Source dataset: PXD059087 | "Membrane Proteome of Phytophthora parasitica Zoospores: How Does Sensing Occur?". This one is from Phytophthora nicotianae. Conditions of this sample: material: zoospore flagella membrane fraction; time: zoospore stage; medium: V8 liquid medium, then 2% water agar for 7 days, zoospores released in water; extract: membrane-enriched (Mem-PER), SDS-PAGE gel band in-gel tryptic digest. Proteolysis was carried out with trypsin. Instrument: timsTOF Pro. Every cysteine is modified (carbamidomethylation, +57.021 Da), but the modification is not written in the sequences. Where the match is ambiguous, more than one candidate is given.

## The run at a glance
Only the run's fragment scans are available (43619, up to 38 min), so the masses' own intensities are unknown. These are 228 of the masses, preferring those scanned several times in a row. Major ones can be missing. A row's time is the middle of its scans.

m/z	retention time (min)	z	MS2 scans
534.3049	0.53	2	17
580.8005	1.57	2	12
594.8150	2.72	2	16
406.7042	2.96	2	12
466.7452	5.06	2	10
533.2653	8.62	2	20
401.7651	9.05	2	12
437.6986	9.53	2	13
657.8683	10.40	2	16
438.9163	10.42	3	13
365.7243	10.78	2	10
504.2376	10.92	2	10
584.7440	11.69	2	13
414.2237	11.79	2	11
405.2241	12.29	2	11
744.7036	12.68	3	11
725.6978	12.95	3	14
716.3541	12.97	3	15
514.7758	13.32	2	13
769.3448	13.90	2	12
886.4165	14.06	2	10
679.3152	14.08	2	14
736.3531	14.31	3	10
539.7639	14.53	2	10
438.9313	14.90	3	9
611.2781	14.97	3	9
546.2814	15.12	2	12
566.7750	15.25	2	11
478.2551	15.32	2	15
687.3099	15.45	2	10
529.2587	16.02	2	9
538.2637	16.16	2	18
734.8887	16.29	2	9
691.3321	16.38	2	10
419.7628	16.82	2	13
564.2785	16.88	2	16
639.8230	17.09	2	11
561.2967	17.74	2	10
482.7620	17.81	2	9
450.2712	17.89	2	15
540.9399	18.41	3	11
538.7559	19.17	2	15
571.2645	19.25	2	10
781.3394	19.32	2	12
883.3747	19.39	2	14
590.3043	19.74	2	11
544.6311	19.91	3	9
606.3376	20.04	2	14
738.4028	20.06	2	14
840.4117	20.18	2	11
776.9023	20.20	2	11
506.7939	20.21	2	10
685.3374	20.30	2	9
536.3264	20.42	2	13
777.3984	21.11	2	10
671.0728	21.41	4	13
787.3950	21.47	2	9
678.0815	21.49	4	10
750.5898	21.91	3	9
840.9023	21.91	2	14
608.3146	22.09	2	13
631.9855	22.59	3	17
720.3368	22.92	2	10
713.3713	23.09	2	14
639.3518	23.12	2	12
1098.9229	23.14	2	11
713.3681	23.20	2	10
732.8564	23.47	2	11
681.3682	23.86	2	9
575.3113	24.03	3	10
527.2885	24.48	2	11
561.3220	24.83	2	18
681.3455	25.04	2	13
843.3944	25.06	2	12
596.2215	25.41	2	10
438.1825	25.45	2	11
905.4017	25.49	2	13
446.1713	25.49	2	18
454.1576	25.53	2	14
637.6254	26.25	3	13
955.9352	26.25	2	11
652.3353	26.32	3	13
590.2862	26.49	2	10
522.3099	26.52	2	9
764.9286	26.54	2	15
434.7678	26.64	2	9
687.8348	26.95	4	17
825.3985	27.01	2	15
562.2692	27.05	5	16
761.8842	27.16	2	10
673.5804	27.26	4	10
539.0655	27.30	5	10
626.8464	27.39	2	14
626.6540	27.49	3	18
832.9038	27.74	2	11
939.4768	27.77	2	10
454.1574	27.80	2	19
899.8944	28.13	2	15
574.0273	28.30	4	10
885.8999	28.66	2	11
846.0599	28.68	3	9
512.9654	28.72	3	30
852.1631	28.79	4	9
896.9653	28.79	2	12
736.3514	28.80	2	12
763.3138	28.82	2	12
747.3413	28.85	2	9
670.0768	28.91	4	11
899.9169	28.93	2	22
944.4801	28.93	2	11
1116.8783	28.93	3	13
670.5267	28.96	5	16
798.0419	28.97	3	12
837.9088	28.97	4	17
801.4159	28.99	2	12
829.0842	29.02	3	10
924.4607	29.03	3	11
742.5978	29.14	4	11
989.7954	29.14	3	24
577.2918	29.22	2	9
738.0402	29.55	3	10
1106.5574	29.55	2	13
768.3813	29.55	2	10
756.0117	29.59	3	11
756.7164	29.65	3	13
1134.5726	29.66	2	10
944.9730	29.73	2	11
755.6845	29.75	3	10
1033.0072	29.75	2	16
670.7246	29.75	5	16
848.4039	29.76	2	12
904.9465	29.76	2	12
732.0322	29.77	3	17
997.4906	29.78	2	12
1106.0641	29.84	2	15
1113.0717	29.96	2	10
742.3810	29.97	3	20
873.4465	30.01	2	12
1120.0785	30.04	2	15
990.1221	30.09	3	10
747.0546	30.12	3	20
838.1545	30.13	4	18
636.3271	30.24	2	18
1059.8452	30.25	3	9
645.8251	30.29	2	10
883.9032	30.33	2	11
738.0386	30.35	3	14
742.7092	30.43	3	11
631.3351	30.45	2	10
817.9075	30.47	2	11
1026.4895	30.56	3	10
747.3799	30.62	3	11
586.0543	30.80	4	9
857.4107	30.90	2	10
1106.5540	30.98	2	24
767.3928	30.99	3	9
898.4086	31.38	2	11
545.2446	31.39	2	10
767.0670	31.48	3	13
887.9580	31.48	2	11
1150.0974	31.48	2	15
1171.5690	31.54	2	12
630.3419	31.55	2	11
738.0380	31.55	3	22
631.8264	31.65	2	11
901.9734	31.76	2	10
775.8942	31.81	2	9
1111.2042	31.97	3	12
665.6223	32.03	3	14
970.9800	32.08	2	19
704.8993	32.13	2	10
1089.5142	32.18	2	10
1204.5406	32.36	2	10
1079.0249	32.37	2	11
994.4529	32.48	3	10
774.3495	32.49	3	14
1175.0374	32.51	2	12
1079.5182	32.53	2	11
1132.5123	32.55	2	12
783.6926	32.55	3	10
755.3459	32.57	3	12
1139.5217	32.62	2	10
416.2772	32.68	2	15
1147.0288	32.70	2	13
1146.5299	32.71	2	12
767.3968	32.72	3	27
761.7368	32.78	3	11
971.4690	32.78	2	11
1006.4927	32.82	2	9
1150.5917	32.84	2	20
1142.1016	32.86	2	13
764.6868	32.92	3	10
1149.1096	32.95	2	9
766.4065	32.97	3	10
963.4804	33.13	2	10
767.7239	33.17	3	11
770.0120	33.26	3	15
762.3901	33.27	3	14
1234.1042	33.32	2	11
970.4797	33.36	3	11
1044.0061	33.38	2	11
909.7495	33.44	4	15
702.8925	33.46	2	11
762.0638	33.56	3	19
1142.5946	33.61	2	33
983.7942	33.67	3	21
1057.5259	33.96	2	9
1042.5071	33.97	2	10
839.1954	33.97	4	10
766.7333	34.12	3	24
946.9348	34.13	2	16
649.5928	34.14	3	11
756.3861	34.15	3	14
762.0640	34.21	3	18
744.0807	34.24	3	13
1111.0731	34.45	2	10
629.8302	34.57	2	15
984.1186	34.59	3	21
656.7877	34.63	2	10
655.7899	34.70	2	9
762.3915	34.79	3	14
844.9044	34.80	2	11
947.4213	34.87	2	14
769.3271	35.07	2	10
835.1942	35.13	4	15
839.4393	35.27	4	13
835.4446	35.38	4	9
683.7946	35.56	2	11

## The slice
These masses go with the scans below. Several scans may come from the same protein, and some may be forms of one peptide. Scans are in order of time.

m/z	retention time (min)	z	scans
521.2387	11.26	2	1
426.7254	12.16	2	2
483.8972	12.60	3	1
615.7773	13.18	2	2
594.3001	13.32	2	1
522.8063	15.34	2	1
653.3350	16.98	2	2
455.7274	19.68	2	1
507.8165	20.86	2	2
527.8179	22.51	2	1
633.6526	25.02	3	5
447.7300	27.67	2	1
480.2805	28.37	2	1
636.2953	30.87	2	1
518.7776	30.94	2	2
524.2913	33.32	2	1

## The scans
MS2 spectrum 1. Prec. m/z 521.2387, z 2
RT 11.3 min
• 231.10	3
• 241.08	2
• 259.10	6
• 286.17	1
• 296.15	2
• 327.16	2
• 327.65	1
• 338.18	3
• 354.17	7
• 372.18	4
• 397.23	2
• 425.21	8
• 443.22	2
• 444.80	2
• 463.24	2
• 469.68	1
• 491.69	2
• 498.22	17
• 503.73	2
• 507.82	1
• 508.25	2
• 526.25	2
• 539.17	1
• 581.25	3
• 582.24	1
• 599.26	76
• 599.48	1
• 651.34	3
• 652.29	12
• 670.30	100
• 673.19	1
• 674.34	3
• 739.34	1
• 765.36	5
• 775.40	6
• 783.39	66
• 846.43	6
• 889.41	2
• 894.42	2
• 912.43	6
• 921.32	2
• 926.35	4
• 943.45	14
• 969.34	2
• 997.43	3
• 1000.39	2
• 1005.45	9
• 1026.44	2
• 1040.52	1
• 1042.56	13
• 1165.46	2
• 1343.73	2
Ions assigned: [(338.18, "y2"), (498.22, "y3"), (599.26, "y4"), (670.30, "y5"), (783.39, "y6"), (912.43, "y7"), (259.10, "b2"), (372.18, "b3"), (443.22, "b4"), (581.25, "y4-18"), (582.24, "y4-17"), (652.29, "y5-18"), (894.42, "y7-18"), (241.08, "b2-18"), (354.17, "b3-18"), (425.21, "b4-18"), (526.25, "b5-18"), (231.10, "a2")]
Peptide: EELATCYR
How sure: almost certain
Alternatives: none
From: NADH dehydrogenase [ubiquinone] 1 beta subcomplex subunit 10 (L914_16643, W2I7P9)

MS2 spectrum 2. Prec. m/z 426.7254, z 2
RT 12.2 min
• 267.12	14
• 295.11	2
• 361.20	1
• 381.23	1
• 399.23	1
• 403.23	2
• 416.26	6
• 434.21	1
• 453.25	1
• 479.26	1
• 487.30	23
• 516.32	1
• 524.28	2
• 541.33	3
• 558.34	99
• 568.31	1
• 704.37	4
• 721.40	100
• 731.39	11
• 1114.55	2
Ions assigned: [(416.26, "y3"), (487.30, "y4"), (558.34, "y5"), (721.40, "y6"), (361.20, "y6^2"), (295.11, "b2"), (399.23, "y3-17"), (704.37, "y6-17"), (267.12, "a2"), (434.21, "internal YAAQ")]
Peptide: MYAAQLR
How sure: almost certain
Alternatives: none
From: NADH dehydrogenase [ubiquinone] 1 beta subcomplex subunit 10 (L914_16643, W2I7P9)

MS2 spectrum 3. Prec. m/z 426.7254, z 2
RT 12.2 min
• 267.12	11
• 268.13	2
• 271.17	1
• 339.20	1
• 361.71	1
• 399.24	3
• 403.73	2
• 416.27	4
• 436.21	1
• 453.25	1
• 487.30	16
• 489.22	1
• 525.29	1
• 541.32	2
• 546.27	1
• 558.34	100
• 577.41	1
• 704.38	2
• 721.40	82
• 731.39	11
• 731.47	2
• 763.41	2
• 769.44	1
The same precursor as scan 2 and at about the same time. Shared peaks include that scan's y3, y4, y5 and y6.
Ions assigned: [(416.27, "y3"), (487.30, "y4"), (558.34, "y5"), (721.40, "y6"), (399.24, "y3-17"), (541.32, "y5-17"), (704.38, "y6-17"), (267.12, "a2")]
Peptide: MYAAQLR
How sure: almost certain
Alternatives: none
From: NADH dehydrogenase [ubiquinone] 1 beta subcomplex subunit 10 (L914_16643, W2I7P9)

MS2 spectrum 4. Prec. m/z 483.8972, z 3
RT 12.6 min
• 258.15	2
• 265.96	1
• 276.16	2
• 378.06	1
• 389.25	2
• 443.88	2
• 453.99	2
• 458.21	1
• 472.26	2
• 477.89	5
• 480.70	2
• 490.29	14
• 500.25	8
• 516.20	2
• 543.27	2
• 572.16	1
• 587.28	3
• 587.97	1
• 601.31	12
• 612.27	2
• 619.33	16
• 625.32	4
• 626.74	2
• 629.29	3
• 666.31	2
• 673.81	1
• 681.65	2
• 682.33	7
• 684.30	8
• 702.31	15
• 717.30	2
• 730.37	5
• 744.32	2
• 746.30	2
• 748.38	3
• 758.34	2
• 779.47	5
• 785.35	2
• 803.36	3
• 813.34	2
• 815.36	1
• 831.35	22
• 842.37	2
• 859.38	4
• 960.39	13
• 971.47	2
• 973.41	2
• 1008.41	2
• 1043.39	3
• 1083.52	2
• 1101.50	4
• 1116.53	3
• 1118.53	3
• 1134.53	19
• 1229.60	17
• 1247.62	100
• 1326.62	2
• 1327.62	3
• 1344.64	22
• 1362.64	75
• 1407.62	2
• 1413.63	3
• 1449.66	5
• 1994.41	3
Ions assigned: [(276.16, "y2"), (490.29, "y4"), (619.33, "y5"), (748.38, "y6"), (1134.53, "y9"), (1247.62, "y10"), (1362.64, "y11"), (587.28, "b5"), (702.31, "b6"), (831.35, "b7"), (960.39, "b8"), (480.70, "b8^2"), (258.15, "y2-18"), (730.37, "y6-18"), (1116.53, "y9-18"), (1229.60, "y10-18"), (1344.64, "y11-18"), (684.30, "b6-18"), (813.34, "b7-18"), (803.36, "a7"), (477.89, "parent-18^3"), (500.25, "internal DLRD")]
Peptide: SDLRDDEETLEK
How sure: almost certain
Alternatives: none
From: Uncharacterized protein (L914_02427, W2P055)

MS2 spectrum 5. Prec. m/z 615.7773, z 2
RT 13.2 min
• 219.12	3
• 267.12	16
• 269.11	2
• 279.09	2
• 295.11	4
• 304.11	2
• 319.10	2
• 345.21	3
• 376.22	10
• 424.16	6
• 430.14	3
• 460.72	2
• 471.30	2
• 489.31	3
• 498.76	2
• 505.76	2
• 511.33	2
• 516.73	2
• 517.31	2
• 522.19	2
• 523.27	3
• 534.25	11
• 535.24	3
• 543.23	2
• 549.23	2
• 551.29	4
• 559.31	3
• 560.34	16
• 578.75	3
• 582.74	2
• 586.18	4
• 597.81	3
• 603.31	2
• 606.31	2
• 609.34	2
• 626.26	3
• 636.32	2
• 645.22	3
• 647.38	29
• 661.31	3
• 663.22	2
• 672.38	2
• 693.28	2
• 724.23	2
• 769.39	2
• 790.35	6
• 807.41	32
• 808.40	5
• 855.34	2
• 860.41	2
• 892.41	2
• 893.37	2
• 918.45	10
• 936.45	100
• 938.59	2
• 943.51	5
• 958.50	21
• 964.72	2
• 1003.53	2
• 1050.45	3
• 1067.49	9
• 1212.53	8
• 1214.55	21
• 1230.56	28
Ions assigned: [(376.22, "y3"), (489.31, "y4"), (560.34, "y5"), (647.38, "y6"), (807.41, "y7"), (936.45, "y8"), (1067.49, "y9"), (534.25, "y9^2"), (295.11, "b2"), (424.16, "b3"), (855.34, "b7"), (471.30, "y4-18"), (918.45, "y8-18"), (1050.45, "y9-17"), (724.23, "b6-18"), (267.12, "a2"), (1230.56, "parent")]
Peptide: YMECSALTQK
How sure: almost certain
Alternatives: none
From: Uncharacterized protein (L914_02427, W2P055)

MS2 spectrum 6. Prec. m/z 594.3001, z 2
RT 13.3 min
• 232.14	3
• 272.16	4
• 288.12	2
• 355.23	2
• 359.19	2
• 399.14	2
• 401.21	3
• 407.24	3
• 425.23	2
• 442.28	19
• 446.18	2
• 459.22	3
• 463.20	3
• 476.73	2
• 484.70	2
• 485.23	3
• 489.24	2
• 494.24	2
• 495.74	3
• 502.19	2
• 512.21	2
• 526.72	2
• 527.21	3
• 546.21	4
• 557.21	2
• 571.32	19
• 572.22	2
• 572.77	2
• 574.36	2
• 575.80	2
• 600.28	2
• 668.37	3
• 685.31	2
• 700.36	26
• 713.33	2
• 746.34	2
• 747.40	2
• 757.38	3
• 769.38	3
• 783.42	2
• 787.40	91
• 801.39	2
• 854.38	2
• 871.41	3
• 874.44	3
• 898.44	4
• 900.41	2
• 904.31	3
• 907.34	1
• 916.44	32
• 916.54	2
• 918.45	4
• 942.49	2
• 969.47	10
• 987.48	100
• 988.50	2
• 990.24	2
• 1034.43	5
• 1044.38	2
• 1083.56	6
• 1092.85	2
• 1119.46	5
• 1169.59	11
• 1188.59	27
Ions assigned: [(232.14, "y2"), (442.28, "y4"), (571.32, "y5"), (700.36, "y6"), (787.40, "y7"), (916.44, "y8"), (987.48, "y9"), (494.24, "y9^2"), (272.16, "b3"), (769.38, "y7-18"), (898.44, "y8-18"), (969.47, "y9-18"), (485.23, "y9-18^2"), (288.12, "internal AES")]
Peptide: SIAESEEPIGR
How sure: almost certain
Alternatives: none
From: Delta-1-pyrroline-5-carboxylate synthase (AM587_10009653, A0A0W8DDW6)

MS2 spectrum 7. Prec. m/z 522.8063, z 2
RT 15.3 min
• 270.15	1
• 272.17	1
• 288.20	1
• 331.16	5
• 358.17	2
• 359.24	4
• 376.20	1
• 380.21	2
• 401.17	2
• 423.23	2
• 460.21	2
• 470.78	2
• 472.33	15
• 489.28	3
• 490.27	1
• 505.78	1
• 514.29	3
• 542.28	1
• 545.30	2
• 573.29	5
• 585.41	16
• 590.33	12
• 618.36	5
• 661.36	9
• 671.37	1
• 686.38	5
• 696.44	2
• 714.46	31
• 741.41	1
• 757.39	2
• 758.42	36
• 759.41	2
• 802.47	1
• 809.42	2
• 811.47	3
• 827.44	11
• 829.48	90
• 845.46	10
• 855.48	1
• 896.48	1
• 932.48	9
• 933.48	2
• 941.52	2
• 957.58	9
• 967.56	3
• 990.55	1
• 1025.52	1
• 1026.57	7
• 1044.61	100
Ions assigned: [(288.20, "y2"), (359.24, "y3"), (472.33, "y4"), (585.41, "y5"), (714.46, "y6"), (829.48, "y7"), (957.58, "y8"), (331.16, "b3"), (460.21, "b4"), (573.29, "b5"), (686.38, "b6"), (811.47, "y7-18"), (470.78, "y8-17^2"), (545.30, "a5"), (1044.61, "parent"), (358.17, "internal DEI")]
Peptide: SKDEILAIR
How sure: almost certain
Alternatives: none
From: NADH dehydrogenase [ubiquinone] 1 beta subcomplex subunit 10 (L914_16643, W2I7P9)
Probably co-isolated: LSSPATLNSR, 2+, precursor 523.29. Ions: y4 489.28, y5 590.33, y6 661.36, y7 758.42, y8 845.46, y9 932.48

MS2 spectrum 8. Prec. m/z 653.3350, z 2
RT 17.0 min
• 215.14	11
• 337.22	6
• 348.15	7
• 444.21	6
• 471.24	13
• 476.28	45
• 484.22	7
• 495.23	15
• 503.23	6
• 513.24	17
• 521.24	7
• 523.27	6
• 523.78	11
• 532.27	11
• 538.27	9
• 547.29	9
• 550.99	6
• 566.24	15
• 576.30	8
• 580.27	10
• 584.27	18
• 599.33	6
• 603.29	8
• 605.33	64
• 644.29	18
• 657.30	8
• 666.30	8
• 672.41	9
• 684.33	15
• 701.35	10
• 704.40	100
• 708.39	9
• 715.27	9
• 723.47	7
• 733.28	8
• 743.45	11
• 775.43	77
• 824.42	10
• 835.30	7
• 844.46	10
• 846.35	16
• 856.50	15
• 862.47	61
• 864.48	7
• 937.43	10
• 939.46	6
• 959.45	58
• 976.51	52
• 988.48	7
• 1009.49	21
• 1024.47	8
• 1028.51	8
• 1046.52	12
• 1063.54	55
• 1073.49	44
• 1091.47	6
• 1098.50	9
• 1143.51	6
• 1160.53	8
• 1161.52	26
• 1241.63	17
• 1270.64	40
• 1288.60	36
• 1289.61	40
Ions assigned: [(476.28, "y4"), (605.33, "y5"), (704.40, "y6"), (775.43, "y7"), (862.47, "y8"), (976.51, "y9"), (1063.54, "y10"), (532.27, "y10^2"), (444.21, "b4"), (701.35, "b7"), (844.46, "y8-18"), (1046.52, "y10-17"), (523.27, "y10-18^2"), (513.24, "b5-18"), (584.27, "b6-18"), (684.33, "b7-17"), (215.14, "a2")]
Peptide: ELSNSAVESTIR
How sure: almost certain
Alternatives: none
From: 2,4-dienoyl-CoA reductase (L916_03839, W2JKY1)

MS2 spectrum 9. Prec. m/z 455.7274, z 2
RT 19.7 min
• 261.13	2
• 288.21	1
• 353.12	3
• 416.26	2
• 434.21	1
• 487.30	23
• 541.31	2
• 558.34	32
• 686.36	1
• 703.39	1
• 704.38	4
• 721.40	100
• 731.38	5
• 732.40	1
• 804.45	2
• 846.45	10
Compared with scan 2, the neutral mass is about 58.00 Da heavier. Shared peaks include scan 2's y4, y5 and y6.
Ions assigned: [(487.30, "y4"), (558.34, "y5"), (721.40, "y6"), (541.31, "y5-17"), (704.38, "y6-17")]
Peptide: [Acetyl]-M[Oxidation]YAAQLR
How sure: almost certain
Alternatives: none
From: NADH dehydrogenase [ubiquinone] 1 beta subcomplex subunit 10 (L914_16643, W2I7P9)

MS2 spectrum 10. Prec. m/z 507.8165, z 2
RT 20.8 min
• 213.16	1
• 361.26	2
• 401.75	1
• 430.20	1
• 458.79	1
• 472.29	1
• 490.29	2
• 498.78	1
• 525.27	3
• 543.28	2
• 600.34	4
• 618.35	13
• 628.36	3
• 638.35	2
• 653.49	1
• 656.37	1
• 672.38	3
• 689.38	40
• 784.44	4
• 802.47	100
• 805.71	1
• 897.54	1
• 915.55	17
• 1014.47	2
Ions assigned: [(490.29, "y4"), (618.35, "y5"), (689.38, "y6"), (802.47, "y7"), (915.55, "y8"), (213.16, "b2"), (600.34, "y5-18"), (897.54, "y8-18"), (430.20, "internal AQET")]
Peptide: VLLAQETLK
How sure: almost certain
Alternatives: none
From: NADH dehydrogenase [ubiquinone] 1 beta subcomplex subunit 10 (L914_16643, W2I7P9)

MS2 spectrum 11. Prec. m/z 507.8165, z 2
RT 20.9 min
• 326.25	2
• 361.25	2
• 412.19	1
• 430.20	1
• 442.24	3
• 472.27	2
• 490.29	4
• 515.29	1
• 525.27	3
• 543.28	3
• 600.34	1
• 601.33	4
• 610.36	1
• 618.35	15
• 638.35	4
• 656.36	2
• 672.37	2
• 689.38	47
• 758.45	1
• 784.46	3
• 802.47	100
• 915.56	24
The same precursor as scan 10 and at about the same time. Shared peaks include that scan's y4, y5, y6, y7 and y8.
Ions assigned: [(361.25, "y3"), (490.29, "y4"), (618.35, "y5"), (689.38, "y6"), (802.47, "y7"), (915.56, "y8"), (326.25, "b3"), (600.34, "y5-18"), (601.33, "y5-17"), (784.46, "y7-18"), (430.20, "internal AQET")]
Peptide: VLLAQETLK
How sure: almost certain
Alternatives: none
From: NADH dehydrogenase [ubiquinone] 1 beta subcomplex subunit 10 (L914_16643, W2I7P9)

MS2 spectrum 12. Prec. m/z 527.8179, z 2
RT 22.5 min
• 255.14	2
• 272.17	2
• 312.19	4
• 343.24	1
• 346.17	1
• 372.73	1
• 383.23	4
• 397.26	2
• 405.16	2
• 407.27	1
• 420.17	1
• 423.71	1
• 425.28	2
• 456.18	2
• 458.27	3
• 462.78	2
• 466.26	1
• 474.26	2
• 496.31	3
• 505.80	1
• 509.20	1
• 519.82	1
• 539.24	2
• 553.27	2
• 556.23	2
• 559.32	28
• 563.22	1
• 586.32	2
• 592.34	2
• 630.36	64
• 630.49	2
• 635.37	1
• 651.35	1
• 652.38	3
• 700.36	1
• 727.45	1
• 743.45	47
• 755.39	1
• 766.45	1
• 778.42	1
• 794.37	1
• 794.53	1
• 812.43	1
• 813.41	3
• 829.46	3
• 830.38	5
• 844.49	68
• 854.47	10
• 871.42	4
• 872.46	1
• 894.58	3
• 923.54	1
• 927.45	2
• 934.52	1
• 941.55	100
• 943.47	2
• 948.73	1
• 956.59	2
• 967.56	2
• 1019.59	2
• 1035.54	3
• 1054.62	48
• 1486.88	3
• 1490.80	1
Ions assigned: [(272.17, "y2"), (458.27, "y4"), (559.32, "y5"), (630.36, "y6"), (743.45, "y7"), (844.49, "y8"), (941.55, "y9"), (312.19, "b3"), (425.28, "b4"), (496.31, "b5"), (923.54, "y9-18"), (407.27, "b4-18"), (1054.62, "parent"), (383.23, "internal PTIA")]
Peptide: IPTIATSVPR
How sure: almost certain
Alternatives: none
From: 2,4-dienoyl-CoA reductase (L916_03839, W2JKY1)

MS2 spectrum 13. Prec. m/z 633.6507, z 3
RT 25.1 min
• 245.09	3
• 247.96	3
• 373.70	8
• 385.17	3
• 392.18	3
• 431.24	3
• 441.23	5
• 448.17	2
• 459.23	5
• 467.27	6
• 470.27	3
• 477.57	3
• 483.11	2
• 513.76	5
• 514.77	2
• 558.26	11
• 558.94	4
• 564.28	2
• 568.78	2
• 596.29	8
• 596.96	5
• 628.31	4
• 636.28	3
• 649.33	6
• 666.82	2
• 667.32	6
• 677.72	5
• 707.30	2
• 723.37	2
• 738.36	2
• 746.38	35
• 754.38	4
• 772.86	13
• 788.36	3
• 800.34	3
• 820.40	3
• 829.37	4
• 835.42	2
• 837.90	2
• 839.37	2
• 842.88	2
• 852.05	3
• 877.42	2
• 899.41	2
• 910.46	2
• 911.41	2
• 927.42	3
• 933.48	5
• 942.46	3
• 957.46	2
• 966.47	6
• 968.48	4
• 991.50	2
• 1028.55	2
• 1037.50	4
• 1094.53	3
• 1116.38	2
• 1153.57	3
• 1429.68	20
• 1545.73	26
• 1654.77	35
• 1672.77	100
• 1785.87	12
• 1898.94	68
Ions assigned: [(392.18, "y3"), (649.33, "y5"), (746.38, "y6"), (373.70, "y6^2"), (966.47, "y8"), (1037.50, "y9"), (1094.53, "y10"), (666.82, "y12^2"), (1429.68, "y13"), (772.86, "y14^2"), (1672.77, "y15"), (558.26, "y15^3"), (1785.87, "y16"), (470.27, "b4"), (933.48, "b9"), (1153.57, "b11"), (754.38, "b14^2"), (1654.77, "y15-18"), (568.78, "b11-17^2"), (667.32, "b13-18^2"), (1898.94, "parent")]
Peptide: LIQDPTHGAGYPTRPEF
How sure: almost certain
Alternatives: none
From: NADH dehydrogenase [ubiquinone] 1 beta subcomplex subunit 10 (L914_16643, W2I7P9)

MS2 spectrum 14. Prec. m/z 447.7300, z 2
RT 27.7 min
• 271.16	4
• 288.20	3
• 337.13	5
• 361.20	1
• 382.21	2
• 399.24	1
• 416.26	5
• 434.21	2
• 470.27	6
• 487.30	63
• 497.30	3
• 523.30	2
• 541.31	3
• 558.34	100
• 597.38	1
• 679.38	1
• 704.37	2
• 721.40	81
Relative to scan 9, the neutral mass is about 15.99 Da lighter. The peaks in common include that scan's y4, y5 and y6.
Ions assigned: [(288.20, "y2"), (416.26, "y3"), (487.30, "y4"), (558.34, "y5"), (721.40, "y6"), (361.20, "y6^2"), (399.24, "y3-17"), (541.31, "y5-17"), (271.16, "y5-17^2"), (704.37, "y6-17"), (434.21, "internal YAAQ")]
Peptide: [Acetyl]-MYAAQLR
How sure: almost certain
Alternatives: none
From: NADH dehydrogenase [ubiquinone] 1 beta subcomplex subunit 10 (L914_16643, W2I7P9)

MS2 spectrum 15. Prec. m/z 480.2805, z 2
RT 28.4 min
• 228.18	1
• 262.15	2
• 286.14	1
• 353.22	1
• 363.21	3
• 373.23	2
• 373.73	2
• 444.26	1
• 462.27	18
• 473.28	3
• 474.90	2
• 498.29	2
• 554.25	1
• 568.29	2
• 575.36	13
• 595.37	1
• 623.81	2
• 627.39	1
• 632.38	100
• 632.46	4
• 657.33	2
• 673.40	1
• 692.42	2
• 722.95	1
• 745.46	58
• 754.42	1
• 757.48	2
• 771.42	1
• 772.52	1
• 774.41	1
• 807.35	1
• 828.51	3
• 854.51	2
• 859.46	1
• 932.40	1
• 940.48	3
Ions assigned: [(262.15, "y2"), (462.27, "y4"), (575.36, "y5"), (632.38, "y6"), (745.46, "y7"), (373.23, "y7^2"), (498.29, "b5"), (444.26, "y4-18")]
Peptide: DVIGLVTSR
How sure: almost certain
Alternatives: none
From: Delta-1-pyrroline-5-carboxylate synthase (AM587_10009653, A0A0W8DDW6)

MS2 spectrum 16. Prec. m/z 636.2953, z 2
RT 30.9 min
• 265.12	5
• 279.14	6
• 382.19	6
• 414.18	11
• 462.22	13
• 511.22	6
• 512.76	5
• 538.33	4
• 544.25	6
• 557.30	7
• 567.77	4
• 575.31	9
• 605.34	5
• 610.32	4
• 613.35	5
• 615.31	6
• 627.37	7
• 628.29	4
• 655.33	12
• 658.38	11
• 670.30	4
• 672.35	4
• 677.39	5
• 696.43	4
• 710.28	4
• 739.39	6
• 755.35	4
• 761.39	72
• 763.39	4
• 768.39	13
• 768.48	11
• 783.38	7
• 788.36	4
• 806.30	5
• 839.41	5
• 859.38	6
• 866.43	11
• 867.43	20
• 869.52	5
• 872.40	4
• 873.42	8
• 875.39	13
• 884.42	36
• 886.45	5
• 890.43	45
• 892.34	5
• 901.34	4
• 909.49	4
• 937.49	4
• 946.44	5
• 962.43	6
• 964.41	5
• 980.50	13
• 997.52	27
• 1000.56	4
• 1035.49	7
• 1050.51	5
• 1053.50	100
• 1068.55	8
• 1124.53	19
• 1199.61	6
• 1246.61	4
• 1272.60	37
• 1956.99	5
Ions assigned: [(462.22, "y4"), (575.31, "y5"), (761.39, "y6"), (890.43, "y7"), (1053.50, "y8"), (1124.53, "y9"), (511.22, "b4"), (557.30, "y5-18"), (1035.49, "y8-18"), (544.25, "internal EWLD")]
Peptide: FAYEWLDAEK
How sure: highly likely
Alternatives: none
From: DUF1348 domain-containing protein (L917_01068, W2LY77)

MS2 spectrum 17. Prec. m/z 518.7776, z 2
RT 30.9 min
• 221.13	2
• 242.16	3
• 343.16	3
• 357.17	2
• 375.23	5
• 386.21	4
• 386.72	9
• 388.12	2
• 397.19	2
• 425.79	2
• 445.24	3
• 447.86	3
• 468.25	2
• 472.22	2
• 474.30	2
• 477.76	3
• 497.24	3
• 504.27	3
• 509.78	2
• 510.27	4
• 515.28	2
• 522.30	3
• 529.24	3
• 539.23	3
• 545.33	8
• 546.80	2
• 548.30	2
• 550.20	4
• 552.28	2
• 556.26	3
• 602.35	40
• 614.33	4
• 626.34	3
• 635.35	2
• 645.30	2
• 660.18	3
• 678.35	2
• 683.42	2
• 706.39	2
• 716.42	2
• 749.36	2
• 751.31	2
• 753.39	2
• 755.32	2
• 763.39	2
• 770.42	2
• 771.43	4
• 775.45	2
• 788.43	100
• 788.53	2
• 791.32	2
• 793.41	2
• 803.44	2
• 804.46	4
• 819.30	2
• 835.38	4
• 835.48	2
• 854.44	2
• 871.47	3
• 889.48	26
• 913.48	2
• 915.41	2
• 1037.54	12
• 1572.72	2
Ions assigned: [(375.23, "y3"), (474.30, "y4"), (545.33, "y5"), (602.35, "y6"), (788.43, "y7"), (889.48, "y8"), (445.24, "y8^2"), (770.42, "y7-18"), (386.21, "y7-17^2"), (871.47, "y8-18"), (221.13, "a2"), (509.78, "parent-18^2"), (510.27, "parent-17^2"), (343.16, "internal GAVD")]
Peptide: FTWGAVDLK
How sure: almost certain
Alternatives: none
From: PH domain-containing protein (L914_04896, W2NUA1)

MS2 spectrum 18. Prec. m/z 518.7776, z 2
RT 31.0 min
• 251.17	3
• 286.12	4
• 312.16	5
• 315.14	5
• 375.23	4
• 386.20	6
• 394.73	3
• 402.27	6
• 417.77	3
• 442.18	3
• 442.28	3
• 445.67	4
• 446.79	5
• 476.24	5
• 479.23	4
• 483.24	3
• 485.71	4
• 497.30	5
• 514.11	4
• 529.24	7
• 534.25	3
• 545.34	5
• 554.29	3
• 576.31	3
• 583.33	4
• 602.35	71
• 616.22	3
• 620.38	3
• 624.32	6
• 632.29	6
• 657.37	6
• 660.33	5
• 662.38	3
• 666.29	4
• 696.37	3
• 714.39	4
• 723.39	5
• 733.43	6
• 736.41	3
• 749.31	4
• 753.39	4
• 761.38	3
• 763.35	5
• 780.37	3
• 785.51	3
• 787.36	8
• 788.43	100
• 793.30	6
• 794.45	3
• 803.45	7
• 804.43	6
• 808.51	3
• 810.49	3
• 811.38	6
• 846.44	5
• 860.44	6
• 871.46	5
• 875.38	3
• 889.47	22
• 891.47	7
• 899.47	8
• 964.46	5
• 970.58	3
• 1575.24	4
The same precursor as scan 17 and at about the same time. The peaks in common include scan 17's y3, y5, y6, y7 and y8.
Ions assigned: [(375.23, "y3"), (545.34, "y5"), (602.35, "y6"), (788.43, "y7"), (394.73, "y7^2"), (889.47, "y8"), (386.20, "y7-17^2"), (871.46, "y8-18"), (315.14, "internal WGA")]
Peptide: FTWGAVDLK
How sure: almost certain
Alternatives: none
From: PH domain-containing protein (L914_04896, W2NUA1)

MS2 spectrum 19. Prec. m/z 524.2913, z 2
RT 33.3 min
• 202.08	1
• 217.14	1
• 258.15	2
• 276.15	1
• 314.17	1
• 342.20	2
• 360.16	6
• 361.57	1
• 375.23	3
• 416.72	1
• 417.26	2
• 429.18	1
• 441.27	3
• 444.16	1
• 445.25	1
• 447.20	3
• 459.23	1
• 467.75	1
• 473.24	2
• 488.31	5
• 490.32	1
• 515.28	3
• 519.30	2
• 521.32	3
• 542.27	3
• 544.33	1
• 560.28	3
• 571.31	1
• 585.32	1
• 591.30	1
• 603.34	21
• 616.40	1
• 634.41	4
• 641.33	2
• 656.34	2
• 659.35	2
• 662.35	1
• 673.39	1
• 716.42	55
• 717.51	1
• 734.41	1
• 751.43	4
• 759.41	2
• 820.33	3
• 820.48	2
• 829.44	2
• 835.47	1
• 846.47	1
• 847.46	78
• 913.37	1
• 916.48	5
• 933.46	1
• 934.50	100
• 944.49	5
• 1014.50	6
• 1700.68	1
Ions assigned: [(276.15, "y2"), (375.23, "y3"), (488.31, "y4"), (603.34, "y5"), (716.42, "y6"), (847.46, "y7"), (934.50, "y8"), (467.75, "y8^2"), (445.25, "b4"), (560.28, "b5"), (258.15, "y2-18"), (585.32, "y5-18"), (916.48, "y8-18"), (542.27, "b5-18"), (515.28, "parent-18^2"), (342.20, "internal LDL"), (441.27, "internal LDLV"), (473.24, "internal MLDL")]
Peptide: LSMLDLVEK
How sure: almost certain
Alternatives: none
From: 2,4-dienoyl-CoA reductase (L916_03839, W2JKY1)

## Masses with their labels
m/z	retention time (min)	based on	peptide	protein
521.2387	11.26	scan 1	EELATCYR	NADH dehydrogenase [ubiquinone] 1 beta subcomplex subunit 10 (W2I7P9)
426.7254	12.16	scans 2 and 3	MYAAQLR	NADH dehydrogenase [ubiquinone] 1 beta subcomplex subunit 10 (W2I7P9)
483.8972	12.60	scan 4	SDLRDDEETLEK	Uncharacterized protein (W2P055)
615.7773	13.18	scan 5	YMECSALTQK	Uncharacterized protein (W2P055)
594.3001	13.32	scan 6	SIAESEEPIGR	Delta-1-pyrroline-5-carboxylate synthase (A0A0W8DDW6)
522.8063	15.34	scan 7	SKDEILAIR	NADH dehydrogenase [ubiquinone] 1 beta subcomplex subunit 10 (W2I7P9)
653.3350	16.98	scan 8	ELSNSAVESTIR	2,4-dienoyl-CoA reductase (W2JKY1)
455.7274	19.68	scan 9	[Acetyl]-M[Oxidation]YAAQLR	NADH dehydrogenase [ubiquinone] 1 beta subcomplex subunit 10 (W2I7P9)
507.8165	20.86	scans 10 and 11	VLLAQETLK	NADH dehydrogenase [ubiquinone] 1 beta subcomplex subunit 10 (W2I7P9)
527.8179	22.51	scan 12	IPTIATSVPR	2,4-dienoyl-CoA reductase (W2JKY1)
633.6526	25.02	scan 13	LIQDPTHGAGYPTRPEF	NADH dehydrogenase [ubiquinone] 1 beta subcomplex subunit 10 (W2I7P9)
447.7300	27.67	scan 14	[Acetyl]-MYAAQLR	NADH dehydrogenase [ubiquinone] 1 beta subcomplex subunit 10 (W2I7P9)
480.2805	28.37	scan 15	DVIGLVTSR	Delta-1-pyrroline-5-carboxylate synthase (A0A0W8DDW6)
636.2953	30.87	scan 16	FAYEWLDAEK	DUF1348 domain-containing protein (W2LY77)
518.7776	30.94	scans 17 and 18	FTWGAVDLK	PH domain-containing protein (W2NUA1)
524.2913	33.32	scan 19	LSMLDLVEK	2,4-dienoyl-CoA reductase (W2JKY1)

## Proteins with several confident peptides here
- Scans 1, 2, 3, 7, 9, 10, 11, 13 and 14: 5 peptides of NADH dehydrogenase [ubiquinone] 1 beta subcomplex subunit 10 (L914_16643, W2I7P9). These scans cover residues 1-16, 26-34, 38-45 and 65-81 of its 81 residues.
- Scans 4 and 5: 2 peptides of Uncharacterized protein (L914_02427, W2P055). These scans cover residues 120-131 and 157-166 of its 198 residues.
- Scans 6 and 15: 2 peptides of Delta-1-pyrroline-5-carboxylate synthase (AM587_10009653, A0A0W8DDW6). These scans cover residues 387-397 and 479-487 of its 757 residues.
- Scans 8, 12 and 19: 3 peptides of 2,4-dienoyl-CoA reductase (L916_03839, W2JKY1). These scans cover residues 131-142, 216-224 and 257-266 of its 725 residues.